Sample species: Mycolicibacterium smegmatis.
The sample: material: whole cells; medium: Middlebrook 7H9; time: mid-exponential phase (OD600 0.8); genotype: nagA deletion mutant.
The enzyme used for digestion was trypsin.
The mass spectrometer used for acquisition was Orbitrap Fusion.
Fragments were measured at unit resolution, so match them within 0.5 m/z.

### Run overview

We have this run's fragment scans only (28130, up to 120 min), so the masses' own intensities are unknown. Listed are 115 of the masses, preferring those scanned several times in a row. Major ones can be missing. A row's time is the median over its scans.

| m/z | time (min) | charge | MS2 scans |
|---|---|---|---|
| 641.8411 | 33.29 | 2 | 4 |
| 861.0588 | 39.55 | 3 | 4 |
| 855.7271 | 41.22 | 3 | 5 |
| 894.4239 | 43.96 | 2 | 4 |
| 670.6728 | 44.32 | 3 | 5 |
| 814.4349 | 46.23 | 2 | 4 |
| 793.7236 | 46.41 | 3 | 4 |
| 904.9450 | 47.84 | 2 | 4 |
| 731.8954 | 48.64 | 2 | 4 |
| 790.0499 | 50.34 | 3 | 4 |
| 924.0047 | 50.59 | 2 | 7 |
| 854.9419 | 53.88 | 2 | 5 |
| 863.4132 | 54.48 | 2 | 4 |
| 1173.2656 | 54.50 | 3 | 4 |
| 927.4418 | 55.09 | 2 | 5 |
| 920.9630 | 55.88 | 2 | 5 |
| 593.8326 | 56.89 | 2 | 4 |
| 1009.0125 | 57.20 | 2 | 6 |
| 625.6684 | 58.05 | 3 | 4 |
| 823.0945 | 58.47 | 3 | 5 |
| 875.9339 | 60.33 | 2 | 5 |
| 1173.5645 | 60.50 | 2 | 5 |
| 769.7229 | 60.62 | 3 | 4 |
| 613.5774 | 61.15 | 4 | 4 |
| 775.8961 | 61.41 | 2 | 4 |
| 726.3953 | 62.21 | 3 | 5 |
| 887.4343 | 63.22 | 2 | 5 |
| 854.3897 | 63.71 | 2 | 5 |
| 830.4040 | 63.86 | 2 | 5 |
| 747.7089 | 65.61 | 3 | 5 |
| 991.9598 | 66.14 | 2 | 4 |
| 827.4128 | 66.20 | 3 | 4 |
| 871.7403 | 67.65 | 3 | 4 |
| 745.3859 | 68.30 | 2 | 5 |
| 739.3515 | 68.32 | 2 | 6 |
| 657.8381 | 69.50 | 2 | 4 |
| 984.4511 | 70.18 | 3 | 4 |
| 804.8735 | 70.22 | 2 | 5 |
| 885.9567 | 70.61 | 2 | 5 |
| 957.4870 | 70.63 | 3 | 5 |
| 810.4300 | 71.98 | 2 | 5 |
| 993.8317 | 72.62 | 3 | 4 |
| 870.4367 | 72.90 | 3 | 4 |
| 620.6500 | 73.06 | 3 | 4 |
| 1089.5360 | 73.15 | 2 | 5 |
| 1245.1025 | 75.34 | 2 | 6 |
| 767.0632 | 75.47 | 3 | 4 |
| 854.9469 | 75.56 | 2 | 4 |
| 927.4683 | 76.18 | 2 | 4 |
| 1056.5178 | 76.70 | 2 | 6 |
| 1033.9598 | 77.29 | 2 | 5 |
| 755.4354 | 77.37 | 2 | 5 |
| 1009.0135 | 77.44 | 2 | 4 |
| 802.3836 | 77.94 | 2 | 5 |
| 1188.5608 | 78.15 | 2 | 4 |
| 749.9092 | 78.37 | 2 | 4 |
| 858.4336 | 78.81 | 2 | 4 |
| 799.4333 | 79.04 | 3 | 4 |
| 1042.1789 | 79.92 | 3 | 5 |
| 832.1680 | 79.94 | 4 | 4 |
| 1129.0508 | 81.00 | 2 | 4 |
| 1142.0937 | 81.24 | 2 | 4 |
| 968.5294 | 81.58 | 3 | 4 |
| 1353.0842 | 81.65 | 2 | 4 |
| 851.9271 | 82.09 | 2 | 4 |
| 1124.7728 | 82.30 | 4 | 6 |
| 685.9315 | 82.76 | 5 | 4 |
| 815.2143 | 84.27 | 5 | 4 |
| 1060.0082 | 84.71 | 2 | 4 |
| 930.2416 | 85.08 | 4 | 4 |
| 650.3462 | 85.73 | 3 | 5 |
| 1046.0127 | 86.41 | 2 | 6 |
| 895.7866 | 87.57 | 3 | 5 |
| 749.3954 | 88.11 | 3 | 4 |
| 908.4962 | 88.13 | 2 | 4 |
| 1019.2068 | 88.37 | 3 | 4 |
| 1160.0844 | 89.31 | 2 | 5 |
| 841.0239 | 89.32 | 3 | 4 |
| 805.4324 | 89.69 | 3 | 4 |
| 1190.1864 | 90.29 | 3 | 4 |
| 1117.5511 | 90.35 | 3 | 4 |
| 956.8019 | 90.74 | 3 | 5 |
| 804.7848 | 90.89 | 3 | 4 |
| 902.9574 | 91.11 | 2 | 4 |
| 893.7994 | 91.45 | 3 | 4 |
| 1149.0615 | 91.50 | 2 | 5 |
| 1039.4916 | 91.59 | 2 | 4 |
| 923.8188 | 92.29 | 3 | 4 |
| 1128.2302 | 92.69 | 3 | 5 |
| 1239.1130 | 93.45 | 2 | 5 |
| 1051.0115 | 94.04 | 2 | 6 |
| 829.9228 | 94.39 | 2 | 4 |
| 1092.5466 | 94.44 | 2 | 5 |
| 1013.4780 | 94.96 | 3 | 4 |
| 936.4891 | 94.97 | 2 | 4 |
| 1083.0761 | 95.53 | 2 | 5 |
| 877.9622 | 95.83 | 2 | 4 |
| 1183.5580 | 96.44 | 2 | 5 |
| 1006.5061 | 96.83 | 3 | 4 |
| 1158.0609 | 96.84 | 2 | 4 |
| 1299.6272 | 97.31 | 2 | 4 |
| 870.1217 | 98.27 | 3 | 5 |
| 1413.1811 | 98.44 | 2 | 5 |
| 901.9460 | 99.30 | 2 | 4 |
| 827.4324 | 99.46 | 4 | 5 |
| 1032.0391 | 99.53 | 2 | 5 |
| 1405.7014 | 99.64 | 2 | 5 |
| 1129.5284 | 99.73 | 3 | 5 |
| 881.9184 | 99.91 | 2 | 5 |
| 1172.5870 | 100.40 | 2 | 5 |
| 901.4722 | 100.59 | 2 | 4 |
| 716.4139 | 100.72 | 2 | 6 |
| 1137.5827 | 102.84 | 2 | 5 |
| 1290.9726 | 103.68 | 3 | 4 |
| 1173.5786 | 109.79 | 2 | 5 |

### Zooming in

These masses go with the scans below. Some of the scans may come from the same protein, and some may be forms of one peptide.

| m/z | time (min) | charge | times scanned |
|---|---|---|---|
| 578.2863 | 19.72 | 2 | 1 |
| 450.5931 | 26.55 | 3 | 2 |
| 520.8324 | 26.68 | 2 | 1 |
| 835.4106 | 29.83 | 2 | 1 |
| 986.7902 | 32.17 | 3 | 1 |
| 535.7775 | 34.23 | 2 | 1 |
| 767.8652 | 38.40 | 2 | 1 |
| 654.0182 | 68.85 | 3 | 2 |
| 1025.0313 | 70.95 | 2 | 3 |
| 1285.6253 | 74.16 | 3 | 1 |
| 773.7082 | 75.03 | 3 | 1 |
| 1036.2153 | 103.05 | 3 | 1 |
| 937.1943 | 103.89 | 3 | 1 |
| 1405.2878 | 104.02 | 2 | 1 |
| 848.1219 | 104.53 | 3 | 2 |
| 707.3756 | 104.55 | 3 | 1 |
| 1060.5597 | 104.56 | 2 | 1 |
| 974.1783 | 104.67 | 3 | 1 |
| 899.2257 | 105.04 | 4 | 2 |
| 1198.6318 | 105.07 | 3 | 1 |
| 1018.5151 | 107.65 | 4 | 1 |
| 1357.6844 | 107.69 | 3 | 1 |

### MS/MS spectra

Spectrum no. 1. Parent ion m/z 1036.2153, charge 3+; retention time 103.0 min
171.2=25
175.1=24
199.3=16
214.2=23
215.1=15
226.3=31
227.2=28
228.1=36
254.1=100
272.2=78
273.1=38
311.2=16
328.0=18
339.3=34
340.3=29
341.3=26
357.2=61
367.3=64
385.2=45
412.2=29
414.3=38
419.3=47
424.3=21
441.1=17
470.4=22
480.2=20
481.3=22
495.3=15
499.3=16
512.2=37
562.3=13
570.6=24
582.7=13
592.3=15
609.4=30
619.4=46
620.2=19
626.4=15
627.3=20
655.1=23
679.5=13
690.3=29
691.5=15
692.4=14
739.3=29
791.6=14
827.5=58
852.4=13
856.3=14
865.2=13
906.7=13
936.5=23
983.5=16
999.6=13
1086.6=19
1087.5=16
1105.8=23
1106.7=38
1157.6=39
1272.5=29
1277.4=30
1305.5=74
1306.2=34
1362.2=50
Annotation: {"175.1": "y1", "419.3": "y3", "619.4": "y5", "690.3": "y6", "827.5": "y7", "414.3": "y7 2+", "999.6": "y9", "1086.6": "y10", "1157.6": "y11", "1272.5": "y12", "865.2": "y16 2+", "936.5": "y18 2+", "1305.5": "y26 2+", "171.2": "b2", "272.2": "b3", "385.2": "b4", "254.1": "b3-H2O", "367.3": "b4-H2O", "480.2": "b5-H2O", "470.4": "a5", "691.5": "y6 13C", "1087.5": "y10 13C"}
Sequence: IGTLLGGANVNILAAQLSQDASGDHATVMLR
Confidence in the match: 99%
Competing matches: none

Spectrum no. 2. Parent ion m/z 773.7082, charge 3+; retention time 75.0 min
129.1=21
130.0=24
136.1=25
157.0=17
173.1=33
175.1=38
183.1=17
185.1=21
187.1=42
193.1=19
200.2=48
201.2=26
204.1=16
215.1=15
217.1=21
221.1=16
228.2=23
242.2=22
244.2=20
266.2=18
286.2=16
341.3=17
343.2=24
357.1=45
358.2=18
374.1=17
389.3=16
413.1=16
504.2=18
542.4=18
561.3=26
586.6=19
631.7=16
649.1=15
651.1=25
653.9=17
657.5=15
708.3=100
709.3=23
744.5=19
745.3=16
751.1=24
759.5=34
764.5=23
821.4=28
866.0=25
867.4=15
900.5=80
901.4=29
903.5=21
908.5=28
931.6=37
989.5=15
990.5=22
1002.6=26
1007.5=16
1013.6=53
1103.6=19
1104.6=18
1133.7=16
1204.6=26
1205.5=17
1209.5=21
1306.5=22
Annotation: {"175.1": "y1", "708.3": "y6", "821.4": "y7", "1209.5": "y11", "1306.5": "y12", "653.9": "y12 2+", "900.5": "b8", "1013.6": "b9", "183.1": "b2-H2O", "173.1": "a2", "286.2": "a3 or y2-H2O", "709.3": "y6 13C", "901.4": "b8 13C"}
Sequence: SLLARDEDLPSGDELGAEFER
Confidence in the match: 90%
Competing matches: none

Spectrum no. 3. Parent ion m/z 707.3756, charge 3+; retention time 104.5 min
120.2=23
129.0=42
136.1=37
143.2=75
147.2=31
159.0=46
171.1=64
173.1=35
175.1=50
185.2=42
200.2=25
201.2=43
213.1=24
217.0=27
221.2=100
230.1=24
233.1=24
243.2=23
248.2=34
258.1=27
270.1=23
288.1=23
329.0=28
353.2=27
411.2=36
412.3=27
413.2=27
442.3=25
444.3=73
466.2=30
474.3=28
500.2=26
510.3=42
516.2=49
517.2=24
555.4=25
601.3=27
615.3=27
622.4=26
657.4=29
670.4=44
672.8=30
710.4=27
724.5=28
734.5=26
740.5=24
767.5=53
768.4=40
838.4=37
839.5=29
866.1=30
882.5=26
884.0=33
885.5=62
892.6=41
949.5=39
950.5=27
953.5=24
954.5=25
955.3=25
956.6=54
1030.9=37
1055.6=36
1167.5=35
Annotation: {"147.2": "y1", "248.2": "y2", "411.2": "y3", "510.3": "y4", "710.4": "y6", "767.5": "y7", "838.4": "y8", "1167.5": "y11", "159.0": "b2", "601.3": "b6", "882.5": "b9", "953.5": "b10", "129.0": "y1-H2O", "230.1": "y2-H2O", "136.1": "immonium Y"}
Sequence: TGSLELPLAALSEAGAEVYTK
Confidence in the match: 99%
Competing matches: none

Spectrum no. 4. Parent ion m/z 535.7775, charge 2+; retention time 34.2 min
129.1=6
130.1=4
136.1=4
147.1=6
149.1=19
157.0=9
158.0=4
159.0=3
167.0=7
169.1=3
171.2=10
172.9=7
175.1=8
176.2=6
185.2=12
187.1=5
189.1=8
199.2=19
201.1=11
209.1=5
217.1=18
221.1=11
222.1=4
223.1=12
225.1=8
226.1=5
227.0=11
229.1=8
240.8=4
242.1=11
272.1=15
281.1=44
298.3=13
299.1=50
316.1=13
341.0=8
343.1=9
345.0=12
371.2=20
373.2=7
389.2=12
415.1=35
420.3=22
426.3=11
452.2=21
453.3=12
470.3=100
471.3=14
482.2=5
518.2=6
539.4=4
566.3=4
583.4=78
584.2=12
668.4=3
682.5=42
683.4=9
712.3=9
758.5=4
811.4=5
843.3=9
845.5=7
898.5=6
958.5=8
Annotation: {"175.1": "y1", "272.1": "y2", "373.2": "y3", "470.3": "y4", "583.4": "y5", "682.5": "y6", "811.4": "y7", "898.5": "y8", "389.2": "b4", "452.2": "y4-H2O", "566.3": "y5-NH3", "242.1": "b3-H2O", "371.2": "b4-H2O", "471.3": "y4 13C", "584.2": "y5 13C", "683.4": "y6 13C"}
Sequence: GDSEVLPTPR
Confidence in the match: 99%
Competing matches: none

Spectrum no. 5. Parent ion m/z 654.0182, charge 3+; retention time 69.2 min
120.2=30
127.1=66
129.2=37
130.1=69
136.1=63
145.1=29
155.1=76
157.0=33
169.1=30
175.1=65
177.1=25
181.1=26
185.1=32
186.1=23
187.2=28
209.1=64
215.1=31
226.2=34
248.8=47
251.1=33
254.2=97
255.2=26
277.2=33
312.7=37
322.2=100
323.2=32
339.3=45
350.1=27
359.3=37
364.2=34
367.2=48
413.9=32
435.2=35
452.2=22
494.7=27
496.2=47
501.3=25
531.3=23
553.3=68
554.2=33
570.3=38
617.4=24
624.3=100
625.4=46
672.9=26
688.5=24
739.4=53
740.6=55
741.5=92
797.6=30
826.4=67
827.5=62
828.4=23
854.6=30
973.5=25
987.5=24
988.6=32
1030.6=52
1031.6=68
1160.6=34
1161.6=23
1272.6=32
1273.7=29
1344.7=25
Annotation: {"175.1": "y1", "145.1": "y2 2+", "359.3": "y3", "496.2": "y4", "248.8": "y4 2+", "553.3": "y5", "277.2": "y5 2+", "624.3": "y6", "312.7": "y6 2+", "739.4": "y7", "826.4": "y8", "413.9": "y8 2+", "973.5": "y9", "1030.6": "y10", "1272.6": "y12", "797.6": "y15 2+", "155.1": "b2", "254.2": "b3", "367.2": "b4", "617.4": "b6", "688.5": "b7", "987.5": "b10", "127.1": "a2", "226.2": "a3", "494.7": "b10 2+ or y14 3+", "120.2": "immonium F", "554.2": "y5 13C", "625.4": "y6 13C", "1273.7": "y12 13C"}
Sequence: GPVLIHALEGFSDAGHAIR
Confidence in the match: 99%
Competing matches: none

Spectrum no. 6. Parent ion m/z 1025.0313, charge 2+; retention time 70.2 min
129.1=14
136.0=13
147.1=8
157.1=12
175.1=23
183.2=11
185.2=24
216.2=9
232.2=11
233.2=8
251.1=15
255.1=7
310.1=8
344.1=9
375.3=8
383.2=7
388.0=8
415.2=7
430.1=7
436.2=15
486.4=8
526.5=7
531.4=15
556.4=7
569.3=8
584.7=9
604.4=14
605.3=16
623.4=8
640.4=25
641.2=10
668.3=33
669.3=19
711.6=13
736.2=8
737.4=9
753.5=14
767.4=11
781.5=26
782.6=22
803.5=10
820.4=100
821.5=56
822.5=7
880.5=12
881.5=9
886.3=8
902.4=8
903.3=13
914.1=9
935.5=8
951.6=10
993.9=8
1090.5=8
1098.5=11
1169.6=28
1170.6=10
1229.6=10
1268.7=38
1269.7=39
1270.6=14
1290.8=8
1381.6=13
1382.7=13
Annotation: {"175.1": "y1", "820.4": "y7", "935.5": "y8", "1098.5": "y9", "1169.6": "y10", "1268.7": "y11", "1381.6": "y12", "185.2": "b2", "531.4": "b6", "668.3": "b7", "781.5": "b8", "880.5": "b9", "951.6": "b10", "1229.6": "b12", "803.5": "y7-NH3", "375.3": "a4", "640.4": "a7", "753.5": "a8", "157.1": "y1-H2O or a2", "136.0": "immonium Y", "669.3": "b7 13C", "821.5": "y7 13C", "1170.6": "y10 13C", "1382.7": "y12 13C"}
Sequence: LAAFGAHIVAYDPYVSQAR
Confidence in the match: 99%
Competing matches: none

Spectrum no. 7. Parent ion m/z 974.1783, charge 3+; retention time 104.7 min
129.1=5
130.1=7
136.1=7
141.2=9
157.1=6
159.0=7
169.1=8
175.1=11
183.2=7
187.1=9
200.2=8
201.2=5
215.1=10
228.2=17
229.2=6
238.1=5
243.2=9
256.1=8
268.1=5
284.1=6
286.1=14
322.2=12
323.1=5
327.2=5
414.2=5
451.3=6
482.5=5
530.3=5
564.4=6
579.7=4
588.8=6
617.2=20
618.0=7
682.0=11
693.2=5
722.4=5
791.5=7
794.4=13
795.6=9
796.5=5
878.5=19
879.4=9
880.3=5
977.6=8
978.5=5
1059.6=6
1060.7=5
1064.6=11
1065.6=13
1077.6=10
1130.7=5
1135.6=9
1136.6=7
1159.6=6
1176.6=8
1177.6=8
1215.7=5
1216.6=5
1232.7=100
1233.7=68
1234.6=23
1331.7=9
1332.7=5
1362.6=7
Annotation: {"175.1": "y1", "322.2": "y2", "451.3": "y3", "564.4": "y4", "791.5": "y6", "878.5": "y7", "977.6": "y8", "1064.6": "y9", "1135.6": "y10", "1232.7": "y11", "1331.7": "y12", "243.2": "b2", "693.2": "b6", "794.4": "b7", "1077.6": "b9", "1176.6": "b10", "588.8": "b10 2+", "1362.6": "b12", "682.0": "b12 2+", "1065.6": "b20 2+", "157.1": "y1-H2O", "1059.6": "b9-H2O", "215.1": "a2", "617.2": "y11 2+ or b11 2+", "159.0": "immonium W", "879.4": "y7 13C", "978.5": "y8 13C", "1136.6": "y10 13C", "1332.7": "y12 13C"}
Sequence: ELIAEHTPWVGEVQVPASVSNLLEFR
Confidence in the match: 99%
Competing matches: none

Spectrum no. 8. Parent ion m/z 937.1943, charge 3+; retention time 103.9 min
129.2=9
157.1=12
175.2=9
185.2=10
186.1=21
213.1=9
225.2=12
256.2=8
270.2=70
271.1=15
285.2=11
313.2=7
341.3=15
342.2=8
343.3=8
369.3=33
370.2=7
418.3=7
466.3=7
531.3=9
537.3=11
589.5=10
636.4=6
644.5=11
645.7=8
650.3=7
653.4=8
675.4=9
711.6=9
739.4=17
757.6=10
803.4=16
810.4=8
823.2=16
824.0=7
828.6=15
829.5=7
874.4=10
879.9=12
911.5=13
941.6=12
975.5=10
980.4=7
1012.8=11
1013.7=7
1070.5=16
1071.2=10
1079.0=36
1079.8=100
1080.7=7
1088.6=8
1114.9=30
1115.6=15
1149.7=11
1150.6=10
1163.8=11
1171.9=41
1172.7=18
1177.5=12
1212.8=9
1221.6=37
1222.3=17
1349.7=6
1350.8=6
Annotation: {"175.2": "y1", "418.3": "y4", "531.3": "y5", "644.5": "y6", "828.6": "y8", "941.6": "y9", "1012.8": "y10", "1149.7": "y11", "1349.7": "y13", "675.4": "y13 2+", "823.2": "y16 2+", "980.4": "y19 2+", "1079.0": "y21 2+", "1114.9": "y22 2+", "1171.9": "y23 2+", "1221.6": "y24 2+", "270.2": "b3", "369.3": "b4", "185.2": "b4 2+", "653.4": "b7", "739.4": "y7-H2O", "636.4": "b7-NH3", "341.3": "a4", "157.1": "b2 or y1-H2O", "757.6": "y7 or b16-H2O 2+", "370.2": "b4 13C", "829.5": "y8 13C", "1013.7": "y10 13C", "1150.6": "y11 13C", "1350.8": "y13 13C"}
Sequence: GVLVVNAPTSNIHSAAEHAIALLLATAR
Confidence in the match: 99%
Competing matches: none

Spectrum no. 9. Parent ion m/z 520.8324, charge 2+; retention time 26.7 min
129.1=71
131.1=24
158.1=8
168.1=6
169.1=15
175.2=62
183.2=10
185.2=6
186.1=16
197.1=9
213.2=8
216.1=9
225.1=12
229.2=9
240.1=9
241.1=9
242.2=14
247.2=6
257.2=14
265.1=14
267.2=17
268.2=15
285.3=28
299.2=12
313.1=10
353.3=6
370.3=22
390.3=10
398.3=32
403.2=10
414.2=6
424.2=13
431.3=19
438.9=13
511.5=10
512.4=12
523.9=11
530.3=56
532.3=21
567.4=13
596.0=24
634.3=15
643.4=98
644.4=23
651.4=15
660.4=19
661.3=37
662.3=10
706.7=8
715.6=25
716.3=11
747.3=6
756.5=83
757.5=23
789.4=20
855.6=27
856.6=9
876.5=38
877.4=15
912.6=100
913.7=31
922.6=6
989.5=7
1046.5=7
Annotation: {"175.2": "y1", "431.3": "y4", "530.3": "y5", "643.4": "y6", "756.5": "y7", "855.6": "y8", "912.6": "y9", "186.1": "b2", "285.3": "b3", "398.3": "b4", "299.2": "y3-H2O", "414.2": "y4-NH3", "168.1": "b2-H2O", "169.1": "b2-NH3", "267.2": "b3-H2O", "247.2": "b5-H2O 2+", "706.7": "b7-H2O", "257.2": "a3", "370.3": "a4", "158.1": "a2 or y1-NH3", "644.4": "y6 13C", "757.5": "y7 13C", "856.6": "y8 13C", "913.7": "y9 13C"}
Sequence: KGVIIVNAAR
Confidence in the match: 99%
Competing matches: none

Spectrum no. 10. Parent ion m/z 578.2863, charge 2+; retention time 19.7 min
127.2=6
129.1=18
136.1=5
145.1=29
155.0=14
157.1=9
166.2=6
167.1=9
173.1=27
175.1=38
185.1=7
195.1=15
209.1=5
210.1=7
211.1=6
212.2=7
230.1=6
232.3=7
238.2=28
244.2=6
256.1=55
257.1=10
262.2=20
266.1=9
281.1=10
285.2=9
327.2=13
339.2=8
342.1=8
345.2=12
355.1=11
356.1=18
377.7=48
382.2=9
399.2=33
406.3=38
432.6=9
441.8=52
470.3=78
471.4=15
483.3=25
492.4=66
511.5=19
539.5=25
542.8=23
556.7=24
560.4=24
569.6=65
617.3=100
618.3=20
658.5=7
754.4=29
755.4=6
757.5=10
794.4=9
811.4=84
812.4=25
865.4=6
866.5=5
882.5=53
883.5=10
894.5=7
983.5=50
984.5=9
Annotation: {"175.1": "y1", "262.2": "y2", "399.2": "y3", "470.3": "y4", "617.3": "y5", "754.4": "y6", "377.7": "y6 2+", "811.4": "y7", "406.3": "y7 2+", "882.5": "y8", "441.8": "y8 2+", "983.5": "y9", "492.4": "y9 2+", "542.8": "y10 2+", "173.1": "b2", "345.2": "b4", "757.5": "b8", "894.5": "b9", "157.1": "y1-H2O", "244.2": "y2-H2O", "382.2": "y3-NH3", "794.4": "y7-NH3", "865.4": "y8-NH3", "256.1": "b3-H2O", "327.2": "b4-H2O", "145.1": "a2", "569.6": "precursor-H2O 2+", "471.4": "y4 13C", "618.3": "y5 13C", "755.4": "y6 13C", "812.4": "y7 13C", "883.5": "y8 13C", "984.5": "y9 13C"}
Sequence: ATTAGHFAHSR
Confidence in the match: 99%
Competing matches: none

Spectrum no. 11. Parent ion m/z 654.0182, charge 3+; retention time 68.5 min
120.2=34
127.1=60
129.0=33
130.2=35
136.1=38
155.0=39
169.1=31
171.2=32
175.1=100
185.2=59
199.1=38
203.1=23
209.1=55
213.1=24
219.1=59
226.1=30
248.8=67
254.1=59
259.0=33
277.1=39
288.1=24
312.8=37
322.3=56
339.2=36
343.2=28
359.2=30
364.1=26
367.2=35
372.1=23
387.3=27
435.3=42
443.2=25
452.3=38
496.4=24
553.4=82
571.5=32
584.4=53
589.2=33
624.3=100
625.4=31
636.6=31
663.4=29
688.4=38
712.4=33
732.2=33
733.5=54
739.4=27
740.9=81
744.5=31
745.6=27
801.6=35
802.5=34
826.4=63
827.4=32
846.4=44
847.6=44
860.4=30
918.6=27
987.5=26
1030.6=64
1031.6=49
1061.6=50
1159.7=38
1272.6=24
The same precursor as scan 5. Shared peaks include that scan's y5, y5 2+, y6, y6 2+, y7, y8, y10 and y12.
Annotation: {"175.1": "y1", "288.1": "y2", "359.2": "y3", "496.4": "y4", "248.8": "y4 2+", "553.4": "y5", "277.1": "y5 2+", "624.3": "y6", "312.8": "y6 2+", "739.4": "y7", "826.4": "y8", "1030.6": "y10", "1159.7": "y11", "387.3": "y11 3+", "1272.6": "y12", "636.6": "y12 2+", "740.9": "y14 2+", "155.0": "b2", "254.1": "b3", "367.2": "b4", "688.4": "b7", "987.5": "b10", "663.4": "y13-H2O 2+", "127.1": "a2", "226.1": "a3", "801.6": "b16 2+ or b8", "120.2": "immonium F", "625.4": "y6 13C", "827.4": "y8 13C", "1031.6": "y10 13C"}
Sequence: GPVLIHALEGFSDAGHAIR
Confidence in the match: 99%
Competing matches: none

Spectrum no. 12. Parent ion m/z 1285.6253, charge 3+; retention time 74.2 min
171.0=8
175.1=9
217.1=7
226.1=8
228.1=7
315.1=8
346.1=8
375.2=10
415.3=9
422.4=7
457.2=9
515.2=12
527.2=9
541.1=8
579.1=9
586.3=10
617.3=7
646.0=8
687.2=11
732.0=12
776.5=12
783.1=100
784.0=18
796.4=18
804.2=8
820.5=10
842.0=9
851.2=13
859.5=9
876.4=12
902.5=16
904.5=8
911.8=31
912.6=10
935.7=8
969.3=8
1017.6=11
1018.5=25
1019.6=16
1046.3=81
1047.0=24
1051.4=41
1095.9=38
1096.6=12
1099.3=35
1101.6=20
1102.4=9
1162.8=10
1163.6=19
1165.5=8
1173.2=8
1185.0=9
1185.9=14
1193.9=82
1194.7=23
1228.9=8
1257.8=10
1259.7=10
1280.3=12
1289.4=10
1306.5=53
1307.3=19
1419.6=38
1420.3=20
Annotation: {"175.1": "y1", "375.2": "y3", "617.3": "y7", "422.4": "y9 2+", "783.1": "y15 2+", "969.3": "y19 2+", "1046.3": "y21 2+", "1095.9": "y22 2+", "1193.9": "y24 2+", "796.4": "y24 3+", "1257.8": "y25 2+", "1306.5": "y26 2+", "1419.6": "y28 2+", "457.2": "b5", "586.3": "b6", "687.2": "b7", "1018.5": "b10", "1099.3": "b32 3+", "911.8": "y18 2+ or b18 2+", "1017.6": "y20 2+ or b20 2+", "1019.6": "b10 13C"}
Sequence: AAADQETDTDPEPQPVVGPDAADHRPTVMLLGGGALSR
Confidence in the match: 90%
Competing matches: none

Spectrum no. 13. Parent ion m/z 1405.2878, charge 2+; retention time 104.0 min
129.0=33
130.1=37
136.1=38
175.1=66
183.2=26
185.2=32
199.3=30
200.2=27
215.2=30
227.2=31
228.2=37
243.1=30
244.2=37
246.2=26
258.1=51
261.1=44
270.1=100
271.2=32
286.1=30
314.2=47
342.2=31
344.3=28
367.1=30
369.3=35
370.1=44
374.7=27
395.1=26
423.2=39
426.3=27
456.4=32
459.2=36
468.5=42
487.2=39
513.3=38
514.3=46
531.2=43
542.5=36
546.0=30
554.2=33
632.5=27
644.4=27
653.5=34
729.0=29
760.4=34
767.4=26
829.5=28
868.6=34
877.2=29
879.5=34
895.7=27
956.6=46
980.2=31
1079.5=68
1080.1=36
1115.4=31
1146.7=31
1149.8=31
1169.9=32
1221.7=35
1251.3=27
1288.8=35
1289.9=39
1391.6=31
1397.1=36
The same neutral mass as scan 8, in a different charge state and at about the same time. Shared peaks include that scan's b3, b4, b7, y1, y5, y6, y11 and y19 2+.
Annotation: {"175.1": "y1", "246.2": "y2", "531.2": "y5", "644.4": "y6", "1149.8": "y11", "879.5": "y17 2+", "980.2": "y19 2+", "270.1": "b3", "369.3": "b4", "468.5": "b5", "653.5": "b7", "129.0": "a2"}
Sequence: GVLVVNAPTSNIHSAAEHAIALLLATAR
Confidence in the match: 90%
Competing matches: none

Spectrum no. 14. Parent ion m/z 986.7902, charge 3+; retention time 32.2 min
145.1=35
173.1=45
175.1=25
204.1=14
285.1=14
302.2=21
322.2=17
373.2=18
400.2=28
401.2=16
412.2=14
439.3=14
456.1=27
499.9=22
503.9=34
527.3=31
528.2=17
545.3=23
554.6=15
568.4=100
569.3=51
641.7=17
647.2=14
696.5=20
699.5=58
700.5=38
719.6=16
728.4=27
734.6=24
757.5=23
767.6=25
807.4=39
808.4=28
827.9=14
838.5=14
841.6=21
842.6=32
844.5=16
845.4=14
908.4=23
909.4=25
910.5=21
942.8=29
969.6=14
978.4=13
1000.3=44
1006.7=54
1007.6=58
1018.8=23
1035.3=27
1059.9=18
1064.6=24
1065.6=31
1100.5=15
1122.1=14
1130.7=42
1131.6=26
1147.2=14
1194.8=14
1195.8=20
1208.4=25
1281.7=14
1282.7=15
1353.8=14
Annotation: {"175.1": "y1", "400.2": "y4", "568.4": "y6", "696.5": "y7", "767.6": "y8", "838.5": "y9", "909.4": "y10", "1006.7": "y11", "503.9": "y11 2+", "554.6": "y12 2+", "1194.8": "y13", "1281.7": "y14", "641.7": "y14 2+", "827.9": "y18 2+", "1035.3": "y23 2+", "173.1": "b2", "545.3": "b6", "456.1": "b5-H2O", "527.3": "b6-H2O", "145.1": "a2", "285.1": "y3-H2O or y6 2+", "569.3": "y6 13C"}
Sequence: TAADDASEEADGGDTVTASSTPAAAKPAPGAR
Confidence in the match: 90%
Competing matches: none

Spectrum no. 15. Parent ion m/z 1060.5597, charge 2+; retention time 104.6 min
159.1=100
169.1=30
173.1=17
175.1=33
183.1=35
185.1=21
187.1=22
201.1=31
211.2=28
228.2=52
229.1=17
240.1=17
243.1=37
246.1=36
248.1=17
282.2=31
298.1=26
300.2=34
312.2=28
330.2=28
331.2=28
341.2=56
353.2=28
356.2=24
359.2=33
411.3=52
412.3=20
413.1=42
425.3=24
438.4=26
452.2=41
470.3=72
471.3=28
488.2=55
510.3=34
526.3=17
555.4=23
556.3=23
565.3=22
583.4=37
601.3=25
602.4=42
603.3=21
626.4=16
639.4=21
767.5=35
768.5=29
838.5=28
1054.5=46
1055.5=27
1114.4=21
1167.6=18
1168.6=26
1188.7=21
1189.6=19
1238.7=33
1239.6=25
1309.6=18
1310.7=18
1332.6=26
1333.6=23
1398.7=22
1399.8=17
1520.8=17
Same neutral mass as scan 3, in a different charge state and at about the same time. Shared peaks include that scan's b2, b6, y2, y3, y4, y7, y8 and y11.
Annotation: {"248.1": "y2", "411.3": "y3", "510.3": "y4", "639.4": "y5", "767.5": "y7", "838.5": "y8", "1054.5": "y10", "1167.6": "y11", "1238.7": "y12", "1309.6": "y13", "159.1": "b2", "246.1": "b3", "359.2": "b4", "488.2": "b5", "601.3": "b6", "228.2": "b3-H2O", "341.2": "b4-H2O", "470.3": "b5-H2O", "583.4": "b6-H2O", "412.3": "y3 13C", "471.3": "b5-H2O 13C", "1055.5": "y10 13C", "1239.6": "y12 13C", "1310.7": "y13 13C"}
Sequence: TGSLELPLAALSEAGAEVYTK
Confidence in the match: 99%
Competing matches: none

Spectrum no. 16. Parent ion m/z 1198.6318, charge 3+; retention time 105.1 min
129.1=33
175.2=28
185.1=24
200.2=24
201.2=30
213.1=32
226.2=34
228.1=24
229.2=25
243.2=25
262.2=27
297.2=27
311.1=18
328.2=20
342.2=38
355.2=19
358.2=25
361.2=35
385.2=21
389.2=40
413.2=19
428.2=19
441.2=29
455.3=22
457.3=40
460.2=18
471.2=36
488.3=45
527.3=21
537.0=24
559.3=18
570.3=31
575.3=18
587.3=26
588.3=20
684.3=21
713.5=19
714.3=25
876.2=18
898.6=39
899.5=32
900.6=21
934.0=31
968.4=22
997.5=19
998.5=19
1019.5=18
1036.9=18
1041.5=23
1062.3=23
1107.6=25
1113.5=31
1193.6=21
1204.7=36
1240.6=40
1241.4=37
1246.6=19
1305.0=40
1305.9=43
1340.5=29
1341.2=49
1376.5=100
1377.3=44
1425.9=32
Annotation: {"175.2": "y1", "898.6": "y8", "1062.3": "y21 2+", "1240.6": "y25 2+", "1305.0": "y26 2+", "355.2": "b3", "968.4": "b9-H2O", "455.3": "a4"}
Sequence: EKPQYVVAAESGVIAADALIAAAERGDSEVLPTPR
Confidence in the match: 90%
Competing matches: none

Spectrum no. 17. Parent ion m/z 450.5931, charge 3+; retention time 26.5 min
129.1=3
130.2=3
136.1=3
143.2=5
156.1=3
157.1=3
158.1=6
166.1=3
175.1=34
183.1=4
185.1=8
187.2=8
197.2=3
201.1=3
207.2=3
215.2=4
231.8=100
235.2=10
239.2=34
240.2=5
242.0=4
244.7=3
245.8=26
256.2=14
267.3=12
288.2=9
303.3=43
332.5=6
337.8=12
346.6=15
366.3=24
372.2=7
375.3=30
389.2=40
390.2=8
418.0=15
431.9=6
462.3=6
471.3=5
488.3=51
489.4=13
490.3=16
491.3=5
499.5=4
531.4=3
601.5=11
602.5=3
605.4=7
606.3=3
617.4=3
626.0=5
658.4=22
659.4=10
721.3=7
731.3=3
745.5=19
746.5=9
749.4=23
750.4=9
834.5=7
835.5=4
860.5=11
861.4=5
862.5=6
Annotation: {"175.1": "y1", "288.2": "y2", "389.2": "y3", "488.3": "y4", "601.5": "y5", "658.4": "y6", "745.5": "y7", "860.5": "y8", "499.5": "y9 2+", "626.0": "y11 2+", "256.2": "b2", "490.3": "b4", "245.8": "b4 2+", "605.4": "b5", "303.3": "b5 2+", "346.6": "b6 2+", "231.8": "b6 3+", "749.4": "b7", "375.3": "b7 2+", "862.5": "b8", "431.9": "b8 2+", "157.1": "y1-H2O", "158.1": "y1-NH3", "372.2": "y3-NH3", "471.3": "y4-NH3", "239.2": "b2-NH3", "337.8": "b6-H2O 2+", "731.3": "b7-H2O", "366.3": "b7-H2O 2+", "462.3": "a4", "390.2": "y3 13C", "489.4": "y4 13C", "491.3": "b4 13C", "602.5": "y5 13C", "606.3": "b5 13C", "659.4": "y6 13C", "746.5": "y7 13C", "750.4": "b7 13C", "861.4": "y8 13C"}
Sequence: VRPHDSGLVTLR
Confidence in the match: 99%
Competing matches: none

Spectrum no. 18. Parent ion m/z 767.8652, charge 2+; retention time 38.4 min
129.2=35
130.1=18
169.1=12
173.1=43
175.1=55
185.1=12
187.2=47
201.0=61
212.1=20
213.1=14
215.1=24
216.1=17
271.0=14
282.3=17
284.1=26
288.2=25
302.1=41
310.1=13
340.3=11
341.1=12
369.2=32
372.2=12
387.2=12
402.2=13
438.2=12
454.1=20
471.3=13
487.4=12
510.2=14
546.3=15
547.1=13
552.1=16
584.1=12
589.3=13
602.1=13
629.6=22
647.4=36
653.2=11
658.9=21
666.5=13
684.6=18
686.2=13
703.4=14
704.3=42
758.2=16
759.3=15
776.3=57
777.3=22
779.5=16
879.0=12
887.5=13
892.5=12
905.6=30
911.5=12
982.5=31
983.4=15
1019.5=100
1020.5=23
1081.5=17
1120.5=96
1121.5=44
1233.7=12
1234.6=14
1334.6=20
Annotation: {"175.1": "y1", "288.2": "y2", "546.3": "y4", "647.4": "y5", "776.3": "y6", "905.6": "y7", "1019.5": "y8", "510.2": "y8 2+", "1120.5": "y9", "1233.7": "y10", "1334.6": "y11", "201.0": "b2", "302.1": "b3", "887.5": "y7-H2O", "284.1": "b3-H2O", "173.1": "a2", "387.2": "a4", "777.3": "y6 13C", "1020.5": "y8 13C", "1121.5": "y9 13C"}
Sequence: AETLTNEETEELR
Confidence in the match: 99%
Competing matches: none

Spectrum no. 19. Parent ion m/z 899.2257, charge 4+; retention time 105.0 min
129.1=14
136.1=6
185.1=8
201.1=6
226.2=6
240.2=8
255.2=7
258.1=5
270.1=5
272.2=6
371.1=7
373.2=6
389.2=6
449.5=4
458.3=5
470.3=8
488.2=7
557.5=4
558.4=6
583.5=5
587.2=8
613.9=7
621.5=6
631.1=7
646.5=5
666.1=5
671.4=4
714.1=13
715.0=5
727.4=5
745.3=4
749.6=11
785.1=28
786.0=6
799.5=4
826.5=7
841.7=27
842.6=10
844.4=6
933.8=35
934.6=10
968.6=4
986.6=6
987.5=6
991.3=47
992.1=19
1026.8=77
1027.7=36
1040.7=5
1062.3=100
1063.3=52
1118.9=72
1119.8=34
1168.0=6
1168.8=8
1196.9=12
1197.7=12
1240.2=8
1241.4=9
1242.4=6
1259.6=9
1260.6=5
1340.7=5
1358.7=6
Compared with scan 4, this peptide measures about 2523.33 Da heavier. Recurring here: scan 4's y2, y4 and y5.
Annotation: {"272.2": "y2", "470.3": "y4", "583.5": "y5", "613.9": "y11 2+", "714.1": "y13 2+", "749.6": "y14 2+", "785.1": "y15 2+", "841.7": "y16 2+", "933.8": "y18 2+", "991.3": "y19 2+", "1026.8": "y20 2+", "1062.3": "y21 2+", "1118.9": "y22 2+", "1196.9": "y24 2+", "1240.2": "y25 2+", "258.1": "b2", "646.5": "b5", "745.3": "b6", "844.4": "b7", "458.3": "b8 2+", "986.6": "b9", "558.4": "b10 2+", "1259.6": "b12", "1358.7": "b13", "255.2": "y2-NH3", "240.2": "b2-H2O", "727.4": "b6-H2O", "826.5": "b7-H2O", "968.6": "b9-H2O", "136.1": "immonium Y", "1260.6": "b12 13C"}
Sequence: EKPQYVVAAESGVIAADALIAAAERGDSEVLPTPR
Confidence in the match: 99%
Competing matches: none

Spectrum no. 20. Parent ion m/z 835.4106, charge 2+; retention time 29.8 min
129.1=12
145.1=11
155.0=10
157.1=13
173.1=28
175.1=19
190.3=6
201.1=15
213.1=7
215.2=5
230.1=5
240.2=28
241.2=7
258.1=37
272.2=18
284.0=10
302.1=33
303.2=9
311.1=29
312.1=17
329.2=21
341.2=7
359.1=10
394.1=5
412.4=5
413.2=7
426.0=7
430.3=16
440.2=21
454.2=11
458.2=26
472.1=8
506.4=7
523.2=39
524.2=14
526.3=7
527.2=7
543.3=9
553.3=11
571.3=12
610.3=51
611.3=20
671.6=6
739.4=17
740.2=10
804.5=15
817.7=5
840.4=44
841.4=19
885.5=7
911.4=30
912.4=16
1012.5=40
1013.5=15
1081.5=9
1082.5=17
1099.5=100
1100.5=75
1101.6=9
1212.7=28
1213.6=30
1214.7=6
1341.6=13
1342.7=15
Annotation: {"175.1": "y1", "523.2": "y4", "610.3": "y5", "739.4": "y6", "840.4": "y7", "911.4": "y8", "1012.5": "y9", "1099.5": "y10", "1212.7": "y11", "1341.6": "y12", "671.6": "y12 2+", "157.1": "b2", "258.1": "b3", "329.2": "b4", "458.2": "b5", "571.3": "b6", "1081.5": "y10-H2O", "1082.5": "y10-NH3", "240.2": "b3-H2O", "311.1": "b4-H2O", "440.2": "b5-H2O", "553.3": "b6-H2O", "129.1": "a2", "230.1": "a3", "430.3": "a5", "543.3": "a6", "524.2": "y4 13C", "611.3": "y5 13C", "740.2": "y6 13C", "841.4": "y7 13C", "912.4": "y8 13C", "1013.5": "y9 13C", "1100.5": "y10 13C"}
Sequence: GVTAEISTATESPNHR
Confidence in the match: 99%
Competing matches: none

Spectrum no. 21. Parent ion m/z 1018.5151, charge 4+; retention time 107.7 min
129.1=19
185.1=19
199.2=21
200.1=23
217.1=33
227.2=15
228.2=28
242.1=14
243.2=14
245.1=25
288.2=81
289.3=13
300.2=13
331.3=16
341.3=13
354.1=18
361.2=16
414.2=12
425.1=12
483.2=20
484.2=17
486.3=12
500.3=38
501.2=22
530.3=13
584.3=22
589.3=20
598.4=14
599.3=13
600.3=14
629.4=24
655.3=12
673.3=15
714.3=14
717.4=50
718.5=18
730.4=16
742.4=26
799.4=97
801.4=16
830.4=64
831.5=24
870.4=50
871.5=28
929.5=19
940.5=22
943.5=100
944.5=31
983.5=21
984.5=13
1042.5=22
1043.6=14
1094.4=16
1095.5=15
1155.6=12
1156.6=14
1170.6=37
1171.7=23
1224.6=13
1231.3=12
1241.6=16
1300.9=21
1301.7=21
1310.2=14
Annotation: {"288.2": "y2", "500.3": "y4", "629.4": "y5", "742.4": "y6", "799.4": "y7", "870.4": "y8", "983.5": "y9", "217.1": "b2", "354.1": "b3", "673.3": "b6", "1094.4": "b9", "717.4": "b12 2+", "584.3": "b5-H2O", "655.3": "b6-H2O", "871.5": "y8 13C", "984.5": "y9 13C"}
Sequence: TDHFTAYEEPELNLYALHDTVGTPFLLLAGLEPDLR
Confidence in the match: 90%
Competing matches: none

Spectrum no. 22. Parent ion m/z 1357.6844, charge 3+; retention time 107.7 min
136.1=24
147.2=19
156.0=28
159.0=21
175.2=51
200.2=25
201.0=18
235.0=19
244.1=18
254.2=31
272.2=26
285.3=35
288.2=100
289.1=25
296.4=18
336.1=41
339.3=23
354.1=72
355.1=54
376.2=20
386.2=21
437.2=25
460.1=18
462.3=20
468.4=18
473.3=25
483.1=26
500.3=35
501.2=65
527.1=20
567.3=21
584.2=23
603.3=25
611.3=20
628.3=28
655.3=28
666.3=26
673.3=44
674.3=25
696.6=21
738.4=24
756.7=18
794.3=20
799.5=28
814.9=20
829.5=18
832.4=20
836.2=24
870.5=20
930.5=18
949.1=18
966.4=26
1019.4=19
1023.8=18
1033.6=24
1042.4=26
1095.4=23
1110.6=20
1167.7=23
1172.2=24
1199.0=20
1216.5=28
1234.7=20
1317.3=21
Same neutral mass as scan 21, at another charge and at about the same time. Recurring here: scan 21's b3, b6, y2, y4, y7 and y8.
Annotation: {"175.2": "y1", "288.2": "y2", "500.3": "y4", "799.5": "y7", "870.5": "y8", "354.1": "b3", "501.2": "b4", "673.3": "b6", "336.1": "b3-H2O", "584.2": "b5-H2O", "655.3": "b6-H2O", "1172.2": "b20-H2O 2+", "136.1": "immonium Y", "674.3": "b6 13C"}
Sequence: TDHFTAYEEPELNLYALHDTVGTPFLLLAGLEPDLR
Confidence in the match: 90%
Competing matches: none

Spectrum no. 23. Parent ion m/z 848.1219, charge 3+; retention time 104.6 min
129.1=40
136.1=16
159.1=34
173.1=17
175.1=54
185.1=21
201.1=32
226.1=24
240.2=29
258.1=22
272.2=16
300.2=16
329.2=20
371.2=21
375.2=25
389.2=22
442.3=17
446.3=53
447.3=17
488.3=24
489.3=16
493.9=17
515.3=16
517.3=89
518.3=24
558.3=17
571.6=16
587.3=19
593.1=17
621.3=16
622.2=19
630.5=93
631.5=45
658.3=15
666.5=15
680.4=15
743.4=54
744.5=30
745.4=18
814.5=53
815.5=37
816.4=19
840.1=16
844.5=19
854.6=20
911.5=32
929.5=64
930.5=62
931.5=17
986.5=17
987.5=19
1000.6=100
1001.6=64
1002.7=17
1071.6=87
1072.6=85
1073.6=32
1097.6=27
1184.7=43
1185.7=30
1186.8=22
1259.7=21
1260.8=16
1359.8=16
Relative to scan 19, this peptide measures about 1051.53 Da lighter. The peaks in common include that scan's b2, b7, b9, b10 2+ and b12. Shifted by that mass, divided by the ion's charge: that scan's y22 2+ to 593.1 (y12 2+ here).
Annotation: {"175.1": "y1", "375.2": "y3", "446.3": "y4", "517.3": "y5", "743.4": "y7", "814.5": "y8", "929.5": "y9", "1000.6": "y10", "1071.6": "y11", "593.1": "y12 2+", "258.1": "b2", "844.5": "b7", "986.5": "b9", "493.9": "b9 2+", "558.3": "b10 2+", "1259.7": "b12", "911.5": "y9-H2O", "240.2": "b2-H2O", "1097.6": "b10-H2O", "630.5": "y6 or b12 2+", "1184.7": "y12 or b24 2+", "136.1": "immonium Y", "447.3": "y4 13C", "518.3": "y5 13C", "744.5": "y7 13C", "1001.6": "y10 13C", "1260.8": "b12 13C"}
Sequence: EKPQYVVAAESGVIAADALIAAAER
Confidence in the match: 99%
Competing matches: none

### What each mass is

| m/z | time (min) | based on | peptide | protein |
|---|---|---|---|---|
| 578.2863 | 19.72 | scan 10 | ATTAGHFAHSR | purT |
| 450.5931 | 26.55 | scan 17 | VRPHDSGLVTLR | purT |
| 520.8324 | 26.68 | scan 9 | KGVIIVNAAR | serA |
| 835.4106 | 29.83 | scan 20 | GVTAEISTATESPNHR | serA |
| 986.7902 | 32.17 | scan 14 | TAADDASEEADGGDTVTASSTPAAAKPAPGAR | secF |
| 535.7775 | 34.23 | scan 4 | GDSEVLPTPR | purT |
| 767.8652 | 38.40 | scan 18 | AETLTNEETEELR | secF |
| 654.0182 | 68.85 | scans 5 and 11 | GPVLIHALEGFSDAGHAIR | Conserved hypothetical alanine and leucine rich protein (I7G7B0) |
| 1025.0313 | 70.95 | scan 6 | LAAFGAHIVAYDPYVSQAR | serA |
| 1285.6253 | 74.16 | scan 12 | AAADQETDTDPEPQPVVGPDAADHRPTVMLLGGGALSR | purT |
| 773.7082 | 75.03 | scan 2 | SLLARDEDLPSGDELGAEFER | Conserved hypothetical alanine and leucine rich protein (I7G7B0) |
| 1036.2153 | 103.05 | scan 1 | IGTLLGGANVNILAAQLSQDASGDHATVMLR | serA |
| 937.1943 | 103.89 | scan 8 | GVLVVNAPTSNIHSAAEHAIALLLATAR | serA |
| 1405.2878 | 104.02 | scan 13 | GVLVVNAPTSNIHSAAEHAIALLLATAR | serA |
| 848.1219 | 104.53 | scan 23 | EKPQYVVAAESGVIAADALIAAAER | purT |
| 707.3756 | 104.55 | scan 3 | TGSLELPLAALSEAGAEVYTK | Conserved hypothetical alanine and leucine rich protein (I7G7B0) |
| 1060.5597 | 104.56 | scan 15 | TGSLELPLAALSEAGAEVYTK | Conserved hypothetical alanine and leucine rich protein (I7G7B0) |
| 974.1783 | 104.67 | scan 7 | ELIAEHTPWVGEVQVPASVSNLLEFR | Conserved hypothetical alanine and leucine rich protein (I7G7B0) |
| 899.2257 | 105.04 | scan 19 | EKPQYVVAAESGVIAADALIAAAERGDSEVLPTPR | purT |
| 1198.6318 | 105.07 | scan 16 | EKPQYVVAAESGVIAADALIAAAERGDSEVLPTPR | purT |
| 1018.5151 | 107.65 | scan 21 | TDHFTAYEEPELNLYALHDTVGTPFLLLAGLEPDLR | Conserved hypothetical alanine and leucine rich protein (I7G7B0) |
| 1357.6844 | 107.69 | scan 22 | TDHFTAYEEPELNLYALHDTVGTPFLLLAGLEPDLR | Conserved hypothetical alanine and leucine rich protein (I7G7B0) |

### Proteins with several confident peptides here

- Scans 1, 6, 8, 9, 13 and 20: 5 peptides of D-3-phosphoglycerate dehydrogenase (serA, I7FJ29). These scans cover residues 88-115, 160-178, 223-232, 394-409 and 470-500 of its 528 residues.
- Scans 2, 3, 5, 7, 11, 15, 21 and 22: 5 peptides of Conserved hypothetical alanine and leucine rich protein (MSMEI_2678, I7G7B0). These scans cover residues 35-53, 90-125, 171-196, 234-254 and 287-307 of its 348 residues.
- Scans 4, 10, 12, 16, 17, 19 and 23: 6 peptides of Phosphoribosylglycinamide formyltransferase 2 Purt (purT, I7F6L3). These scans cover residues 72-109, 157-191, 266-276 and 371-382 of its 484 residues.
- Scans 14 and 18: 2 peptides of Protein-export membrane protein SecF (secF, I7G111). These scans cover residues 142-154 and 380-411 of its 431 residues.